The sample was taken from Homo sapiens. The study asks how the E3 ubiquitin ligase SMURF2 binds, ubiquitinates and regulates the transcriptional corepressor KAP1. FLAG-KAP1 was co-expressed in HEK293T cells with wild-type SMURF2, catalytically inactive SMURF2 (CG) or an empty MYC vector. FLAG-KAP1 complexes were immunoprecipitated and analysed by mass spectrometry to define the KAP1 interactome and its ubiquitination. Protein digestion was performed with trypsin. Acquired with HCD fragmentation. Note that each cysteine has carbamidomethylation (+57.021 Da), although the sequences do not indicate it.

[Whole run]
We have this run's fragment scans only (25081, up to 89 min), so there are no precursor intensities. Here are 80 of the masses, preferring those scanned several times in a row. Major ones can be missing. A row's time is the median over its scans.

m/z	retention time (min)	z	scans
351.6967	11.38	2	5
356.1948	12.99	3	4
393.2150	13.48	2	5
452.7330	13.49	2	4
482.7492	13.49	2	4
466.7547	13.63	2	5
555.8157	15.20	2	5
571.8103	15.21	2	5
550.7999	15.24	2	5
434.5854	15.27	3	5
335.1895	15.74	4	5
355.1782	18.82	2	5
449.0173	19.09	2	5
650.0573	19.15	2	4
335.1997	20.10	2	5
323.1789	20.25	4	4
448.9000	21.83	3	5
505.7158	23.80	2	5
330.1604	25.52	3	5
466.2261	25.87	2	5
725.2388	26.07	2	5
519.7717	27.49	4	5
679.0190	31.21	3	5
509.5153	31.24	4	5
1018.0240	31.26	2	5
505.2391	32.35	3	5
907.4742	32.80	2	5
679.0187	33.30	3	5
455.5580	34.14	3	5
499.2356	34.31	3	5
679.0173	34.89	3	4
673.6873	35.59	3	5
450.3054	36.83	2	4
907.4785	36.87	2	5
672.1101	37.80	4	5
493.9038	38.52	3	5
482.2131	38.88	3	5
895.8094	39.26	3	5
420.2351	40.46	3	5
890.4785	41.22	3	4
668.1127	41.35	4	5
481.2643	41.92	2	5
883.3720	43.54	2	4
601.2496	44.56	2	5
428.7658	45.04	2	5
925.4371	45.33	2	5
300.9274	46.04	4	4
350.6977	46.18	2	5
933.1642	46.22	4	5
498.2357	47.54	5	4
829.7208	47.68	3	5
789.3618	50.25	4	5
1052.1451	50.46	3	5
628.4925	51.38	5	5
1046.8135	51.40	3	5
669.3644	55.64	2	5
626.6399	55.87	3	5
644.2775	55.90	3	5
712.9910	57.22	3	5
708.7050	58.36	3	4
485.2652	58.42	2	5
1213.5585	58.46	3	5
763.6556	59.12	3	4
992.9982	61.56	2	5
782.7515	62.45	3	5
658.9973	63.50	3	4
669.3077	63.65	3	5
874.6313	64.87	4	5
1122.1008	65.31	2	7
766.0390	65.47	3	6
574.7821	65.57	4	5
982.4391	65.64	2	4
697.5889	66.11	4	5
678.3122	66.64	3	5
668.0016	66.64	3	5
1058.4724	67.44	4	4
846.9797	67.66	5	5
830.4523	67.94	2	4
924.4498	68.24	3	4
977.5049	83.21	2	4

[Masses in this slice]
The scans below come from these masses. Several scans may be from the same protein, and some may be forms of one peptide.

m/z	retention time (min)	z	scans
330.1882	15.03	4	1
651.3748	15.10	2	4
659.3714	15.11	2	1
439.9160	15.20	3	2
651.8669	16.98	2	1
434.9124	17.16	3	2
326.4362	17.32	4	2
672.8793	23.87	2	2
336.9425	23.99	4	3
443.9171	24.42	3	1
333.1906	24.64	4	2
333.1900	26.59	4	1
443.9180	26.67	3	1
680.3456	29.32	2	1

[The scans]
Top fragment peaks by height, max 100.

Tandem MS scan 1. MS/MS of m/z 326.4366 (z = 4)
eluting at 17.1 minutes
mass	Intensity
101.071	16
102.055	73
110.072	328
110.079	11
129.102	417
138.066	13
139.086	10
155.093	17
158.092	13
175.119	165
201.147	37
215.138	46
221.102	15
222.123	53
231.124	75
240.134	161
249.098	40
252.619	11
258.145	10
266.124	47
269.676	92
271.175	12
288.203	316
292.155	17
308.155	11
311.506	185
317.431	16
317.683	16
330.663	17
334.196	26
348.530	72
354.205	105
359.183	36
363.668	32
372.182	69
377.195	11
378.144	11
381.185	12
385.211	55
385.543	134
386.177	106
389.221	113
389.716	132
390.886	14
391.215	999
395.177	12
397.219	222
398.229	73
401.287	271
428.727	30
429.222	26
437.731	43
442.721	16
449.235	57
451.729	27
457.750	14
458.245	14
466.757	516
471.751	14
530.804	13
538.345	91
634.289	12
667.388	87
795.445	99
Likeliest peptide: IQ[Deamidated]KHQEHILR
Reliability: 0.95
Fragment ions:
* 101.071 = Q immonium
* 102.055 = E immonium
* 110.072 = H immonium
* 158.092 = y1-NH3
* 175.119 = y1
* 201.147 = y3++
* 215.138 = a2
* 258.145 = int Q[Deamidated]K
* 266.124 = int HQ
* 269.676 = y4++
* 271.175 = y2-NH3
* 288.203 = y2
* 311.506 = y7+++
* 334.196 = y5++
* 354.205 = y8+++
* 389.221 = y6-H2O++
* 389.716 = y6-NH3++
* 397.219 = y9+++
* 398.229 = y6++
* 401.287 = y3
* 442.721 = b7-H2O++
* 451.729 = b7++
* 457.750 = y7-H2O++
* 458.245 = y7-NH3++
* 466.757 = y7++
* 530.804 = y8++
* 538.345 = y4
* 667.388 = y5
* 795.445 = y6

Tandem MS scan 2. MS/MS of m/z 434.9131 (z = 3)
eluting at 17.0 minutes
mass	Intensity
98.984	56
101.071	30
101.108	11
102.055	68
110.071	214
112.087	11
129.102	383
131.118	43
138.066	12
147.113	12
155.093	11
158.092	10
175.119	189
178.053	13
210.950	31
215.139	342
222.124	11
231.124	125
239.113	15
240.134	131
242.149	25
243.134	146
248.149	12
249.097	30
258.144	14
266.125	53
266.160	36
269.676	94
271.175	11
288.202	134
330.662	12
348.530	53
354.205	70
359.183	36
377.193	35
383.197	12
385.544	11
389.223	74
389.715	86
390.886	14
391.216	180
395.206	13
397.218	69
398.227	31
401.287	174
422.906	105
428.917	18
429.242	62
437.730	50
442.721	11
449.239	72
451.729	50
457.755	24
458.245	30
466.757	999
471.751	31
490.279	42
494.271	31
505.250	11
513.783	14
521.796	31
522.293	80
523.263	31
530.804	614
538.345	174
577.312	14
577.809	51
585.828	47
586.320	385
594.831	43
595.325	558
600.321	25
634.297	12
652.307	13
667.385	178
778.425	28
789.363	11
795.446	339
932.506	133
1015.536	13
Same neutral mass as scan 1, at another charge and at about the same time. Recurring here: scan 1's y4, y4++, y5, y6, y6++, y7++, y8++ and y9+++.
Likeliest peptide: IQ[Deamidated]KHQEHILR
Reliability: 0.98
Fragment ions:
* 101.071 = Q immonium
* 101.108 = K immonium
* 102.055 = E immonium
* 110.071 = H immonium
* 112.087 = R-NH3 immonium
* 158.092 = y1-NH3
* 175.119 = y1
* 215.139 = a2
* 243.134 = b2
* 258.144 = int Q[Deamidated]K
* 266.125 = int HQ
* 266.160 = int KH
* 269.676 = y4++
* 271.175 = y2-NH3
* 288.202 = y2
* 354.205 = b3-NH3
* 383.197 = b6++
* 389.223 = y6-H2O++
* 389.715 = y6-NH3++
* 395.206 = int Q[Deamidated]KH
* 397.218 = y9+++
* 398.227 = y6++
* 401.287 = y3
* 429.242 = p-NH3+++
* 442.721 = b7-H2O++
* 451.729 = b7++
* 457.755 = y7-H2O++
* 458.245 = y7-NH3++
* 466.757 = y7++
* 490.279 = b4-H2O
* 521.796 = y8-H2O++
* 522.293 = y8-NH3++
* 523.263 = int Q[Deamidated]KHQ
* 530.804 = y8++
* 538.345 = y4
* 586.320 = y9-H2O++
* 595.325 = y9++
* 667.385 = y5
* 778.425 = y6-NH3
* 795.446 = y6
* 932.506 = y7
* 1015.536 = b8

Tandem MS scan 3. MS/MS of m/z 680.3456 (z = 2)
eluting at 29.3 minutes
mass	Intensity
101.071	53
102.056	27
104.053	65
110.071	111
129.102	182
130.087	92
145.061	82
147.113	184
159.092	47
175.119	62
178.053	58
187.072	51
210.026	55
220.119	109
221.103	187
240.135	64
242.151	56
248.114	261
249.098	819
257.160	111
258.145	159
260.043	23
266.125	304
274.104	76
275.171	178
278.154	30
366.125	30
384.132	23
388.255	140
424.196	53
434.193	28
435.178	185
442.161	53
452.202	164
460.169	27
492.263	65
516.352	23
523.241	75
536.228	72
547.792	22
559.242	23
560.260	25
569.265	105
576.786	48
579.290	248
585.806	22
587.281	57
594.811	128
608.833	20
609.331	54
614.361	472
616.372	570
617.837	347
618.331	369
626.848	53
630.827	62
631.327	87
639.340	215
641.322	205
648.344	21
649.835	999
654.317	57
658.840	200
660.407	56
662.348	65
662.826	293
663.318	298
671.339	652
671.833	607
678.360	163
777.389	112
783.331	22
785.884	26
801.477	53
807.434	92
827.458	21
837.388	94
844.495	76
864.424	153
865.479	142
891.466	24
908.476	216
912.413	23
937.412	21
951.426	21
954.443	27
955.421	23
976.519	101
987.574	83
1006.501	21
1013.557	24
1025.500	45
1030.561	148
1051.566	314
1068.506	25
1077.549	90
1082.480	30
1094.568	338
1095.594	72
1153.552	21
Likeliest peptide: QHWTM[Oxidation]TK[Carbamyl]IQK
Reliability: 0.85
Close rivals: another sequence or form - 0.15
Fragment ions:
* 101.071 = a1
* 104.053 = M immonium
* 110.071 = H immonium
* 129.102 = y1-H2O
* 130.087 = y1-NH3
* 147.113 = y1
* 159.092 = W immonium
* 248.114 = b2-H2O
* 249.098 = b2-NH3
* 257.160 = y2-H2O
* 258.145 = y2-NH3
* 266.125 = b2
* 275.171 = y2
* 388.255 = y3
* 434.193 = b3-H2O
* 435.178 = b3-NH3
* 452.202 = b3
* 536.228 = b4-NH3
* 547.792 = y8++
* 648.344 = p-CH4SO++
* 660.407 = y5
* 671.339 = p-H2O++
* 671.833 = p-NH3++
* 783.331 = b6-H2O
* 807.434 = y6
* 891.466 = y7-NH3
* 908.476 = y7
* 954.443 = b7-H2O
* 955.421 = b7-NH3
* 1030.561 = y8-CH4SO
* 1068.506 = b8-NH3
* 1077.549 = y8-NH3
* 1094.568 = y8

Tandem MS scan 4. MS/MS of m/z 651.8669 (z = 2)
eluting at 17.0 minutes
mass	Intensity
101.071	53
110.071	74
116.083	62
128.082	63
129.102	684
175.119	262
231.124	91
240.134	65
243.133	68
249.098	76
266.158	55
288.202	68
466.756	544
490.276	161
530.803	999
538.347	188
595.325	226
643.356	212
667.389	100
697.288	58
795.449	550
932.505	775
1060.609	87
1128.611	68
The same neutral mass as scan 2, at another charge and at about the same time. Recurring here: scan 2's y2, y4, y5, y6, y7, y7++, y8++ and y9++.
Likeliest peptide: IQ[Deamidated]KHQEHILR
Reliability: 0.99
Fragment ions:
* 101.071 = Q immonium
* 110.071 = H immonium
* 175.119 = y1
* 243.133 = b2
* 288.202 = y2
* 466.756 = y7++
* 490.276 = b4-H2O
* 530.803 = y8++
* 538.347 = y4
* 595.325 = y9++
* 643.356 = p-NH3++
* 667.389 = y5
* 795.449 = y6
* 932.505 = y7
* 1060.609 = y8
* 1128.611 = b9

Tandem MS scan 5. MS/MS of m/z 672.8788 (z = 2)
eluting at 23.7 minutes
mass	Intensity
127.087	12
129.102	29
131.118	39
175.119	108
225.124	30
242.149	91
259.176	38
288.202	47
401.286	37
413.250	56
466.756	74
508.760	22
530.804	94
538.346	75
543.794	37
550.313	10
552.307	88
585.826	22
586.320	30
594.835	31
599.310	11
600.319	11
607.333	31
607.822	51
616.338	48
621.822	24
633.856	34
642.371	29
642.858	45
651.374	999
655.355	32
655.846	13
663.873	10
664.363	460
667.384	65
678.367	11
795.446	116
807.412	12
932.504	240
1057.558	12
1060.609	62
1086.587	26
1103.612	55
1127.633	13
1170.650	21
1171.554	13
Against scan 4, the neutral mass is about 42.02 Da heavier. Recurring here: that scan's y1, y2, y4, y5, y6, y7 and y7++. Moved by the same mass, divided by the ion's charge: that scan's y9++ to 616.338.
Likeliest peptide: IQK[Carbamyl]HQEHILR
Reliability: 0.90
Fragment ions:
* 175.119 = y1
* 225.124 = b2-NH3
* 242.149 = b2
* 288.202 = y2
* 401.286 = y3
* 413.250 = b3
* 466.756 = y7++
* 538.346 = y4
* 543.794 = y8-NH3++
* 550.313 = b4
* 552.307 = y8++
* 585.826 = b9++
* 607.333 = y9-H2O++
* 607.822 = y9-NH3++
* 616.338 = y9++
* 663.873 = p-H2O++
* 664.363 = p-NH3++
* 667.384 = y5
* 678.367 = b5
* 795.446 = y6
* 807.412 = b6
* 932.504 = y7
* 1057.558 = b8
* 1086.587 = y8-NH3
* 1103.612 = y8

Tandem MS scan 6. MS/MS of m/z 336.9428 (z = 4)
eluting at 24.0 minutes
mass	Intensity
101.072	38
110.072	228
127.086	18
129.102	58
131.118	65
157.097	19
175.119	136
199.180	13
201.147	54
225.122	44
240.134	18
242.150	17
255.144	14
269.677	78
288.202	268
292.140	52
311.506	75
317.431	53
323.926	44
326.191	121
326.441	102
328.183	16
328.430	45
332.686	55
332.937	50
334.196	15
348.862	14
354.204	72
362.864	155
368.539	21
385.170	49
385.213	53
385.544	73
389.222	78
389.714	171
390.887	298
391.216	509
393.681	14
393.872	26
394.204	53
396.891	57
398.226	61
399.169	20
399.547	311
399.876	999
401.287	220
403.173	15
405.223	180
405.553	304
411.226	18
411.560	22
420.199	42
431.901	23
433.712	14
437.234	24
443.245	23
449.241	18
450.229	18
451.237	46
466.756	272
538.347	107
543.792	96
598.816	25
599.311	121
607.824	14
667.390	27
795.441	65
Same neutral mass as scan 5, at another charge and at about the same time. Shared peaks include that scan's b2, y1, y2, y3, y4, y5, y6 and y7++.
Likeliest peptide: IQK[Carbamyl]HQEHILR
Reliability: 0.75
Close rivals: [Carbamyl]-IQKHQEHILR - 0.15
These differ only in where the modification sits.
Fragment ions under the best match:
* 101.072 = Q immonium
* 110.072 = H immonium
* 175.119 = y1
* 201.147 = y3++
* 225.122 = b2-NH3
* 242.150 = b2
* 269.677 = y4++
* 288.202 = y2
* 311.506 = y7+++
* 332.686 = p-NH3++++
* 332.937 = p-NH3++++ isotope
* 334.196 = y5++
* 368.539 = y8+++
* 389.222 = y6-H2O++
* 389.714 = y6-NH3++
* 390.887 = b9+++
* 398.226 = y6++
* 401.287 = y3
* 411.226 = y9+++
* 411.560 = y9+++ isotope
* 466.756 = y7++
* 538.347 = y4
* 543.792 = y8-NH3++
* 607.824 = y9-NH3++
* 667.390 = y5
* 795.441 = y6

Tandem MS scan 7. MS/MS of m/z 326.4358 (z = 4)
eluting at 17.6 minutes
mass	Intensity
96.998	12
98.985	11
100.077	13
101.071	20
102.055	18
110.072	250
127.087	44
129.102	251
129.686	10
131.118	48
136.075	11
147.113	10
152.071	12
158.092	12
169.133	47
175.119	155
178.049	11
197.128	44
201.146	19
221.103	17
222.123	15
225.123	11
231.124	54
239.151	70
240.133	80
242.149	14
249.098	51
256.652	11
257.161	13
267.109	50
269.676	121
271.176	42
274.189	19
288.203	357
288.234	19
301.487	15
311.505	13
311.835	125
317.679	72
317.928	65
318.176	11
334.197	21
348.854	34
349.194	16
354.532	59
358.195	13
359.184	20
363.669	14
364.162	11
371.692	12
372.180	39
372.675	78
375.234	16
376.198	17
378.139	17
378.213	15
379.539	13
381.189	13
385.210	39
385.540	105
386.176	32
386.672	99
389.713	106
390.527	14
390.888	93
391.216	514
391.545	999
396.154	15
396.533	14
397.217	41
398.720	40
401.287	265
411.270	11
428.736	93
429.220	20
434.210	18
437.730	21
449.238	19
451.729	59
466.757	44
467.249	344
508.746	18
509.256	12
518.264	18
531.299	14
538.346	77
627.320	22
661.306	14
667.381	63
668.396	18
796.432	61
The same precursor as scan 1. A modification may sit on another residue here, which would move the fragments between the two sites. The peaks in common include scan 1's y2, y3, y3++, y4, y4++, y5, y5++ and y9+++.
Likeliest peptide: IQKHQ[Deamidated]EHILR
Reliability: 0.99
Fragment ions:
* 101.071 = Q immonium
* 102.055 = E immonium
* 110.072 = H immonium
* 158.092 = y1-NH3
* 175.119 = y1
* 201.146 = y3++
* 225.123 = b2-NH3
* 242.149 = b2
* 269.676 = y4++
* 271.176 = y2-NH3
* 288.203 = y2
* 301.487 = b7+++
* 311.835 = y7+++
* 334.197 = y5++
* 354.532 = y8+++
* 378.139 = int HQ[Deamidated]E-H2O
* 389.713 = y6-H2O++
* 396.154 = int HQ[Deamidated]E
* 397.217 = y9+++
* 398.720 = y6++
* 401.287 = y3
* 451.729 = b7++
* 467.249 = y7++
* 531.299 = y8++
* 538.346 = y4
* 667.381 = y5
* 796.432 = y6

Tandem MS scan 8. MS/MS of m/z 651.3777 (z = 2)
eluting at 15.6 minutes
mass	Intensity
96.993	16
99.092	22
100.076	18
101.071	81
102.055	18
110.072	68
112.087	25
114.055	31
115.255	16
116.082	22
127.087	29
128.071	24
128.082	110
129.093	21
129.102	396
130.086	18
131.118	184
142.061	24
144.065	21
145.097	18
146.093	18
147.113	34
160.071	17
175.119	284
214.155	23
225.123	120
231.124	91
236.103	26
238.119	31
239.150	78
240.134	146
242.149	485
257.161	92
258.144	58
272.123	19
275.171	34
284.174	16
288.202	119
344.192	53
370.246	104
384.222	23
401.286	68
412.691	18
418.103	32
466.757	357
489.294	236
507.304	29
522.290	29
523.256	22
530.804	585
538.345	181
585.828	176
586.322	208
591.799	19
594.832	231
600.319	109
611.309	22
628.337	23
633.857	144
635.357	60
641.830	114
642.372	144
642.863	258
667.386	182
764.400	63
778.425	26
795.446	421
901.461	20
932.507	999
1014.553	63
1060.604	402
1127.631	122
Relative to scan 7, this peptide measures about 0.97 Da lighter. The peaks in common include that scan's b2, y1, y2, y3, y4 and y5. Shifted by that mass, divided by the ion's charge: scan 7's y6 to 795.446, y7++ to 466.757, y8++ to 530.804.
Likeliest peptide: IQKHQEHILR
Reliability: 0.99
Fragment ions:
* 101.071 = Q immonium
* 102.055 = E immonium
* 110.072 = H immonium
* 112.087 = R-NH3 immonium
* 175.119 = y1
* 214.155 = a2
* 225.123 = b2-NH3
* 242.149 = b2
* 257.161 = int QK
* 288.202 = y2
* 370.246 = b3
* 401.286 = y3
* 466.757 = y7++
* 489.294 = b4-H2O
* 507.304 = b4
* 522.290 = y8-NH3++
* 530.804 = y8++
* 538.345 = y4
* 585.828 = y9-H2O++
* 586.322 = y9-NH3++
* 594.832 = y9++
* 635.357 = b5
* 642.372 = p-H2O++
* 642.863 = p-NH3++
* 667.386 = y5
* 764.400 = b6
* 778.425 = y6-NH3
* 795.446 = y6
* 901.461 = b7
* 932.507 = y7
* 1014.553 = b8
* 1060.604 = y8
* 1127.631 = b9

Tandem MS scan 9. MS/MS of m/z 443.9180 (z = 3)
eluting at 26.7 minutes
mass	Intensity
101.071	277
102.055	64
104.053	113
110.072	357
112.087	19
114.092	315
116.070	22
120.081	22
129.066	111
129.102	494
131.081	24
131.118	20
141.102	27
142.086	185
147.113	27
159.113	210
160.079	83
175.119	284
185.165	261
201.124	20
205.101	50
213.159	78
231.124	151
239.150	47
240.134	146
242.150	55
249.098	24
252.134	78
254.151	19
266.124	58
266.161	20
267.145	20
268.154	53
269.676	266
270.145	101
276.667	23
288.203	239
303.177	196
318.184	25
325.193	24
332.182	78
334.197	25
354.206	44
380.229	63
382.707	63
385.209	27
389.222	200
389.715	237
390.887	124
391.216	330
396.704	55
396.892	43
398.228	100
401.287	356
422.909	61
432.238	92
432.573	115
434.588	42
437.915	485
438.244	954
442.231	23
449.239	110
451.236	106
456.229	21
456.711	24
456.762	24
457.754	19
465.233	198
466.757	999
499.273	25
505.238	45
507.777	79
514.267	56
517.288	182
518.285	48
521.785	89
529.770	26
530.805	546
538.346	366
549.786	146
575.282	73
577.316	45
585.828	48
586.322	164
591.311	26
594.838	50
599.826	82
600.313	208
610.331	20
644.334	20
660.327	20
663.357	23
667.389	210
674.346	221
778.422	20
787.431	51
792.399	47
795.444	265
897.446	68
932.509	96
Compared with scan 8, the neutral mass is about 27.99 Da heavier. Recurring here: scan 8's y3, y4, y5, y6, y7, y7++, y8++ and y9++. Shifted by that mass: scan 8's b2 to 270.145, b5 to 663.357, b6 to 792.399.
Likeliest peptide: [Formyl]-IQKHQEHILR
Reliability: 0.80
Close rivals: another sequence or form - 0.20
Fragment ions:
* 101.071 = Q immonium
* 102.055 = E immonium
* 110.072 = H immonium
* 112.087 = R-NH3 immonium
* 114.092 = a1
* 142.086 = b1
* 175.119 = y1
* 242.150 = a2
* 252.134 = b2-H2O
* 266.124 = int HQ
* 266.161 = int KH
* 268.154 = b4++
* 269.676 = y4++
* 270.145 = b2
* 288.203 = y2
* 325.193 = y5-H2O++
* 332.182 = b5++
* 334.197 = y5++
* 354.206 = y8+++
* 380.229 = b3-H2O
* 389.222 = y6-H2O++
* 389.715 = y6-NH3++
* 396.704 = b6++
* 396.892 = y9+++
* 398.228 = y6++
* 401.287 = y3
* 437.915 = p-H2O+++
* 438.244 = p-NH3+++
* 456.229 = b7-H2O++
* 457.754 = y7-H2O++
* 465.233 = b7++
* 466.757 = y7++
* 517.288 = b4-H2O
* 530.805 = y8++
* 538.346 = y4
* 585.828 = y9-H2O++
* 586.322 = y9-NH3++
* 594.838 = y9++
* 663.357 = b5
* 667.389 = y5
* 778.422 = y6-NH3
* 792.399 = b6
* 795.444 = y6
* 932.509 = y7

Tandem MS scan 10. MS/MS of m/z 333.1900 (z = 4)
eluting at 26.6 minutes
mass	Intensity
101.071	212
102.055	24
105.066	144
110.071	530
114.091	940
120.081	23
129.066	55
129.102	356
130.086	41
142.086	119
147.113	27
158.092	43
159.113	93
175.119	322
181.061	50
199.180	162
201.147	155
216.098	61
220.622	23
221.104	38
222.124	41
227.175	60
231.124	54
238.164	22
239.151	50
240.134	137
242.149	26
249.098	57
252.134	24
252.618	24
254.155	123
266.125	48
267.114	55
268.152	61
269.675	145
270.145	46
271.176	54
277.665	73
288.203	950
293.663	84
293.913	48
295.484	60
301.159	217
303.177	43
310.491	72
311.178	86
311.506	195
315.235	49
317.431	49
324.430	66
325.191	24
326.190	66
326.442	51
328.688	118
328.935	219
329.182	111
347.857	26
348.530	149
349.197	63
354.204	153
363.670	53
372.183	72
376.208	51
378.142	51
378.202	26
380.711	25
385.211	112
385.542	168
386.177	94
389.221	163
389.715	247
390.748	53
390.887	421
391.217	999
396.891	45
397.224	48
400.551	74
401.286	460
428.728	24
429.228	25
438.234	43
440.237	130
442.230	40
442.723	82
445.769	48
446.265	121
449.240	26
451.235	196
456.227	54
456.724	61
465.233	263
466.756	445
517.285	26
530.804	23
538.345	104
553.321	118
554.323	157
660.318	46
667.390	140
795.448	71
Compared with scan 8, the neutral mass is about 27.99 Da heavier. The peaks in common include that scan's y1, y2, y3, y4, y5, y6, y7++ and y8++. Shifted by that mass: scan 8's b2 to 270.145.
Likeliest peptide: [Formyl]-IQKHQEHILR
Reliability: 0.75
Close rivals: another sequence or form - 0.25
Fragment ions:
* 101.071 = Q immonium
* 102.055 = E immonium
* 110.071 = H immonium
* 114.091 = a1
* 142.086 = b1
* 158.092 = y1-NH3
* 175.119 = y1
* 199.180 = int IL-CO
* 201.147 = y3++
* 227.175 = int IL
* 242.149 = a2
* 252.134 = b2-H2O
* 266.125 = int HQ
* 268.152 = b4++
* 269.675 = y4++
* 270.145 = b2
* 271.176 = y2-NH3
* 288.203 = y2
* 310.491 = b7+++
* 311.506 = y7+++
* 325.191 = y5-H2O++
* 328.688 = p-H2O++++
* 328.935 = p-NH3++++
* 354.204 = y8+++
* 389.221 = y6-H2O++
* 389.715 = y6-NH3++
* 396.891 = y9+++
* 397.224 = y9+++ isotope
* 401.286 = y3
* 456.227 = b7-H2O++
* 456.724 = b7-NH3++
* 465.233 = b7++
* 466.756 = y7++
* 517.285 = b4-H2O
* 530.804 = y8++
* 538.345 = y4
* 667.390 = y5
* 795.448 = y6

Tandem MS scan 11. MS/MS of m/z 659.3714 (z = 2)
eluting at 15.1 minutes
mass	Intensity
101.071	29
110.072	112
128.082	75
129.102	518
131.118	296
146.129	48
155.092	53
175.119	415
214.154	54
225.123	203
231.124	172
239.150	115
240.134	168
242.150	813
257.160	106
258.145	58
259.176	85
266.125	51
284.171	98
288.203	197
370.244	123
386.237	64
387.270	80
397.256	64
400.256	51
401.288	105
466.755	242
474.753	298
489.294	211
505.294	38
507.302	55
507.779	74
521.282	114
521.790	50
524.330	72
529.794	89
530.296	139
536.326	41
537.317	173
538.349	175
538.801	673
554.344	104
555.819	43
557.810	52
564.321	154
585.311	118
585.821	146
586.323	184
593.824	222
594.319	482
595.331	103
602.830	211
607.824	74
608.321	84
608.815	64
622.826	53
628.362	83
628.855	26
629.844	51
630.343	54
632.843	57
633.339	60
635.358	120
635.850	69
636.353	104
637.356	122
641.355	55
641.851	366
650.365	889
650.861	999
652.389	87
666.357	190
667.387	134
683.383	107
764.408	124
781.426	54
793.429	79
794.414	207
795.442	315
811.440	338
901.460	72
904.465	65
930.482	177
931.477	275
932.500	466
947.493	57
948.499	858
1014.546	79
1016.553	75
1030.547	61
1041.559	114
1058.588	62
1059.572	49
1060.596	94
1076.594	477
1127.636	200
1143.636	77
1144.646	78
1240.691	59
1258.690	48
Against scan 8, the neutral mass is about 15.99 Da heavier. Recurring here: scan 8's b2, b3, b4, b5, b6, y1, y2 and y3. Shifted by that mass: scan 8's b8 to 1030.547, y4 to 554.344, y5 to 683.383, y6 to 811.440, y7 to 948.499.
Likeliest peptide: IQKHQEH[Oxidation]ILR
Reliability: 0.70
Close rivals: another sequence or form - 0.30
Fragment ions:
* 101.071 = Q immonium
* 110.072 = H immonium
* 175.119 = y1
* 214.154 = a2
* 225.123 = b2-NH3
* 242.150 = b2
* 257.160 = int QK
* 266.125 = int HQ
* 288.203 = y2
* 370.244 = b3
* 401.288 = y3
* 474.753 = y7++
* 489.294 = b4-H2O
* 507.302 = b4
* 529.794 = y8-H2O++
* 536.326 = y4-H2O
* 537.317 = y4-NH3
* 538.801 = y8++
* 554.344 = y4
* 593.824 = y9-H2O++
* 594.319 = y9-NH3++
* 602.830 = y9++
* 635.358 = b5
* 650.365 = p-H2O++
* 650.861 = p-NH3++
* 666.357 = y5-NH3
* 683.383 = y5
* 764.408 = b6
* 793.429 = y6-H2O
* 794.414 = y6-NH3
* 811.440 = y6
* 930.482 = y7-H2O
* 931.477 = y7-NH3
* 948.499 = y7
* 1030.547 = b8
* 1058.588 = y8-H2O
* 1059.572 = y8-NH3
* 1076.594 = y8

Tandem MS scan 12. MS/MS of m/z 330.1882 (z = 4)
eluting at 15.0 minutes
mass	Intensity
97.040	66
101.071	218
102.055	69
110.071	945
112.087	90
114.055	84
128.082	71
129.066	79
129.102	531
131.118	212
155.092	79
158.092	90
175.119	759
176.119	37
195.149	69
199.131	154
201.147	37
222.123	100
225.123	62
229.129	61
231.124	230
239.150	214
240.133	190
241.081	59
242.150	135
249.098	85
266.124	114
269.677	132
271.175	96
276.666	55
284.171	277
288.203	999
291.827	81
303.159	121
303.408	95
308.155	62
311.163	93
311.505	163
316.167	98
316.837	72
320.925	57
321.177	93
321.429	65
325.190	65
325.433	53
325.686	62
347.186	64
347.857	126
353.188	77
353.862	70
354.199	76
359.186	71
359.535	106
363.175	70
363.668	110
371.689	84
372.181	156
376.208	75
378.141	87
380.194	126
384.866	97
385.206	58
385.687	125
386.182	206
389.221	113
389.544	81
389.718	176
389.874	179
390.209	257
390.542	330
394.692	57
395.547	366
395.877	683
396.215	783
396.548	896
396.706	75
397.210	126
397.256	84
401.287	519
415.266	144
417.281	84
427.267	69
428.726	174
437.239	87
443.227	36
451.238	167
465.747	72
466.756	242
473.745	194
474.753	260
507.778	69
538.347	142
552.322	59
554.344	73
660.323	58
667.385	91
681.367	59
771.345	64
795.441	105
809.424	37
Likeliest peptide: unidentified

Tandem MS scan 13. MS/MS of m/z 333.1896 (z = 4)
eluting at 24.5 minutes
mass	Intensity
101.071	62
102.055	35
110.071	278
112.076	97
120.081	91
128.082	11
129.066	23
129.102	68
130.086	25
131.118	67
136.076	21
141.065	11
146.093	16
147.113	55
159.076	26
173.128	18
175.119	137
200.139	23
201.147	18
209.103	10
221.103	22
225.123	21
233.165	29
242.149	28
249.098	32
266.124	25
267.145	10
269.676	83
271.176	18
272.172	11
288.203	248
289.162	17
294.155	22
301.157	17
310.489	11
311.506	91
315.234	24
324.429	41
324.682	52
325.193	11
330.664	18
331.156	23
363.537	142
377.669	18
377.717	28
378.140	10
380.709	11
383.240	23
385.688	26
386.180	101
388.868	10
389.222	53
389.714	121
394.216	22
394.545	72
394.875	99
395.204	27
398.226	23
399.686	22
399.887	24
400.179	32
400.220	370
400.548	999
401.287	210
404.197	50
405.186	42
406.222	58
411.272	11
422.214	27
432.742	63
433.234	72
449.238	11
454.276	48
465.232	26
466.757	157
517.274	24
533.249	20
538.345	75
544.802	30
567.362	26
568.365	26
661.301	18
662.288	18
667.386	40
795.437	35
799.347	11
Against scan 8, the neutral mass is about 27.99 Da heavier. The peaks in common include that scan's b2, y1, y2, y3, y4, y5 and y7++. Shifted by that mass, divided by the ion's charge: that scan's y8++ to 544.802.
Likeliest peptide: IQK[Formyl]HQEHILR
Reliability: 0.85
Close rivals: another sequence or form - 0.15
Fragment ions:
* 101.071 = Q immonium
* 102.055 = E immonium
* 110.071 = H immonium
* 175.119 = y1
* 201.147 = y3++
* 225.123 = b2-NH3
* 242.149 = b2
* 269.676 = y4++
* 271.176 = y2-NH3
* 288.203 = y2
* 310.489 = b7+++
* 311.506 = y7+++
* 325.193 = y5-H2O++
* 363.537 = y8+++
* 389.222 = y6-H2O++
* 389.714 = y6-NH3++
* 398.226 = y6++
* 401.287 = y3
* 406.222 = y9+++
* 422.214 = int QK[Formyl]H
* 465.232 = b7++
* 466.757 = y7++
* 538.345 = y4
* 544.802 = y8++
* 667.386 = y5

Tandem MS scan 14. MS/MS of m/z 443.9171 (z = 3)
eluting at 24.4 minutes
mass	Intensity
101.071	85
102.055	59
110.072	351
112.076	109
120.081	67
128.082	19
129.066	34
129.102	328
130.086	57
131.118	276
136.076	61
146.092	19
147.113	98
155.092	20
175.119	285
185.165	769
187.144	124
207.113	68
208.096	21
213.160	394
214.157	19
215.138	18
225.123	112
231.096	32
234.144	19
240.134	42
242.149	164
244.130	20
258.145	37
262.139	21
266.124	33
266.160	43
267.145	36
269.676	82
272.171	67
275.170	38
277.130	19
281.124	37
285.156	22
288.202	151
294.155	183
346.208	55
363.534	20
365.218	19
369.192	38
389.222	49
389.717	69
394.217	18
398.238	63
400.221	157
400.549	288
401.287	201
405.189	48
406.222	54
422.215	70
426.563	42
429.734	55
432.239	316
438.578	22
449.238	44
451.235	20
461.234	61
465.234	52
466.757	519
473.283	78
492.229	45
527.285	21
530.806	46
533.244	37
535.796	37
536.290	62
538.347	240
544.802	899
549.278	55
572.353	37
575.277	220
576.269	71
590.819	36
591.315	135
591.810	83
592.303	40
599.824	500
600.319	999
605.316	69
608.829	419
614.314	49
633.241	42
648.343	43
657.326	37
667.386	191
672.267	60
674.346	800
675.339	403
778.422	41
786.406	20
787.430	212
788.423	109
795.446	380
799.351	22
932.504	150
Same neutral mass as scan 13, at another charge and at about the same time. The peaks in common include scan 13's y3, y4, y4++, y5, y7++, y8++, y8+++ and y9+++.
Likeliest peptide: IQK[Formyl]HQEHILR
Reliability: 0.90
Fragment ions:
* 101.071 = Q immonium
* 102.055 = E immonium
* 110.072 = H immonium
* 175.119 = y1
* 214.157 = a2
* 225.123 = b2-NH3
* 242.149 = b2
* 266.124 = int HQ
* 266.160 = int K[Formyl]H-CO
* 269.676 = y4++
* 285.156 = int QK[Formyl]
* 288.202 = y2
* 294.155 = int K[Formyl]H
* 363.534 = y8+++
* 389.222 = y6-H2O++
* 389.717 = y6-NH3++
* 398.238 = b3
* 401.287 = y3
* 406.222 = y9+++
* 422.215 = int QK[Formyl]H
* 465.234 = b7++
* 466.757 = y7++
* 535.796 = y8-H2O++
* 536.290 = y8-NH3++
* 538.347 = y4
* 544.802 = y8++
* 599.824 = y9-H2O++
* 600.319 = y9-NH3++
* 608.829 = y9++
* 667.386 = y5
* 778.422 = y6-NH3
* 795.446 = y6
* 932.504 = y7

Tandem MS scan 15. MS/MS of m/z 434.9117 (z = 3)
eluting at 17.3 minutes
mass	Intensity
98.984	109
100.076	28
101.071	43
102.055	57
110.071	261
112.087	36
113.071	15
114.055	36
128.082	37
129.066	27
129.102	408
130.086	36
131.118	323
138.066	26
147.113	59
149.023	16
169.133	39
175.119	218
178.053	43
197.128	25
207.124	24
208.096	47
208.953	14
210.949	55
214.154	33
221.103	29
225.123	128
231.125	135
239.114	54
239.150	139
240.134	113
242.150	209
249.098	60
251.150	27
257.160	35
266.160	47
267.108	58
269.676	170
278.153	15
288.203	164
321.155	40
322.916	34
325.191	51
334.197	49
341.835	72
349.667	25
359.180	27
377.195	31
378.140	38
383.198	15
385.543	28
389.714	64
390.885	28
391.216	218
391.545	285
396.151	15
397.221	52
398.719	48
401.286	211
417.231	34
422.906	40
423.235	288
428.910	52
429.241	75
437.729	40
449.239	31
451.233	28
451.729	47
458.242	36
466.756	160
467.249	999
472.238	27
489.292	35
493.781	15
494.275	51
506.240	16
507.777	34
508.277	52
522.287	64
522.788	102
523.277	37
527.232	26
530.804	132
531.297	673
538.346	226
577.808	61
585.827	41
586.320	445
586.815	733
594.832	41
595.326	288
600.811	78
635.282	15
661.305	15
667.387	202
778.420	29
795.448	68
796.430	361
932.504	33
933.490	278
The same neutral mass as scan 7, at another charge and at about the same time. The peaks in common include scan 7's y4++, y5, y5++, y6, y6++, y7++, y8++ and y9+++.
Likeliest peptide: IQKHQ[Deamidated]EHILR
Reliability: 0.99
Fragment ions:
* 101.071 = Q immonium
* 102.055 = E immonium
* 110.071 = H immonium
* 112.087 = R-NH3 immonium
* 175.119 = y1
* 214.154 = a2
* 225.123 = b2-NH3
* 239.114 = int HQ[Deamidated]-CO
* 242.150 = b2
* 251.150 = int HI
* 257.160 = int QK
* 266.160 = int KH
* 267.108 = int HQ[Deamidated]
* 269.676 = y4++
* 288.203 = y2
* 325.191 = y5-H2O++
* 334.197 = y5++
* 378.140 = int HQ[Deamidated]E-H2O
* 383.198 = b6++
* 389.714 = y6-H2O++
* 396.151 = int HQ[Deamidated]E
* 397.221 = y9+++
* 398.719 = y6++
* 401.286 = y3
* 428.910 = p-H2O+++
* 429.241 = p-NH3+++
* 451.729 = b7++
* 458.242 = y7-H2O++
* 467.249 = y7++
* 489.292 = b4-H2O
* 522.287 = y8-H2O++
* 522.788 = y8-NH3++
* 531.297 = y8++
* 538.346 = y4
* 586.320 = y9-H2O++
* 586.815 = y9-NH3++
* 595.326 = y9++
* 667.387 = y5
* 778.420 = y6-H2O
* 796.430 = y6
* 933.490 = y7

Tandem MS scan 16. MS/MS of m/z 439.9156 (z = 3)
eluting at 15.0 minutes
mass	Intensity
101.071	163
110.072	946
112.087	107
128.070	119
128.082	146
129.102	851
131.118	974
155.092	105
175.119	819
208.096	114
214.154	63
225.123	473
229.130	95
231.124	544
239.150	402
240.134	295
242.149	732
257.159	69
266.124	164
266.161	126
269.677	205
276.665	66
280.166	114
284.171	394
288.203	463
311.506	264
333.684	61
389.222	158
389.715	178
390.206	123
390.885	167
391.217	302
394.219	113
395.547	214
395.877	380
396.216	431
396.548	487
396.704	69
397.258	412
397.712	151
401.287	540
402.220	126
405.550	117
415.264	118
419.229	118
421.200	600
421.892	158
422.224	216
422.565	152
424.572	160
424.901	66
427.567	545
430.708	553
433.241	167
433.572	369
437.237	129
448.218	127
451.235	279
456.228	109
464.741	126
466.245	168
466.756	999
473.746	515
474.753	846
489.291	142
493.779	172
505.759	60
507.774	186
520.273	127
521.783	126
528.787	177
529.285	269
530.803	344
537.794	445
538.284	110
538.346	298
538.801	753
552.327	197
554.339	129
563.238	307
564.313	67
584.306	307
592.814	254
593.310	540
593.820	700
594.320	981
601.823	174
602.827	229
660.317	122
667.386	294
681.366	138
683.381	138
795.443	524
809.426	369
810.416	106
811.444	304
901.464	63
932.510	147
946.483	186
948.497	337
Relative to scan 8, this peptide measures about 15.98 Da heavier. Recurring here: that scan's b2, y1, y2, y3, y4, y5 and y6. Moved by the same mass, divided by the ion's charge: scan 8's y7 to 948.497, y7++ to 474.753, y8++ to 538.801, y9++ to 602.827.
Likeliest peptide: IQKH[Oxidation]QEHILR
Reliability: 0.60
Close rivals: IQKHQEH[Oxidation]ILR - 0.10; another sequence or form - 0.30
These differ only in where the modification sits.
Fragment ions under the best match:
* 101.071 = Q immonium
* 110.072 = H immonium
* 112.087 = R-NH3 immonium
* 175.119 = y1
* 214.154 = a2
* 225.123 = b2-NH3
* 242.149 = b2
* 269.677 = y4++
* 288.203 = y2
* 389.222 = y6-H2O++
* 389.715 = y6-NH3++
* 401.287 = y3
* 402.220 = y9+++
* 466.245 = y7-NH3++
* 474.753 = y7++
* 538.346 = y4
* 538.801 = y8++
* 593.820 = y9-H2O++
* 594.320 = y9-NH3++
* 602.827 = y9++
* 667.386 = y5
* 795.443 = y6
* 948.497 = y7

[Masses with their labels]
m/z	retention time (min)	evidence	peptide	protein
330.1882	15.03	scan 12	not assigned	-
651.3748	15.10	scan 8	IQKHQEHILR	TRIM28
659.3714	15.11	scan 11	IQKHQEH[Oxidation]ILR (uncertain)	TRIM28, if the peptide is right
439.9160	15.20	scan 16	IQKH[Oxidation]QEHILR (uncertain)	TRIM28, if the peptide is right
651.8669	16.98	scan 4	IQ[Deamidated]KHQEHILR	TRIM28
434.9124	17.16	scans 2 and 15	IQKHQ[Deamidated]EHILR	TRIM28
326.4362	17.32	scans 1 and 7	IQKHQ[Deamidated]EHILR	TRIM28
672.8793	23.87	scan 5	IQK[Carbamyl]HQEHILR	TRIM28
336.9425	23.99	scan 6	IQK[Carbamyl]HQEHILR (site uncertain)	TRIM28
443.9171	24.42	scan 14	IQK[Formyl]HQEHILR	TRIM28
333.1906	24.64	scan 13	IQK[Formyl]HQEHILR	TRIM28
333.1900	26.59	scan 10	[Formyl]-IQKHQEHILR (uncertain)	TRIM28, if the peptide is right
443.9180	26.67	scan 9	[Formyl]-IQKHQEHILR (uncertain)	TRIM28, if the peptide is right
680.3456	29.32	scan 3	QHWTM[Oxidation]TK[Carbamyl]IQK	TRIM28

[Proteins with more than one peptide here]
- Scans 1, 2, 3, 4, 5, 6, 7, 8, 13, 14 and 15: 2 peptides of Transcription intermediary factor 1-beta (TRIM28, Q13263). These scans cover residues 331-347 of its 835 residues. Scans 9, 10, 11 and 16 may belong here too.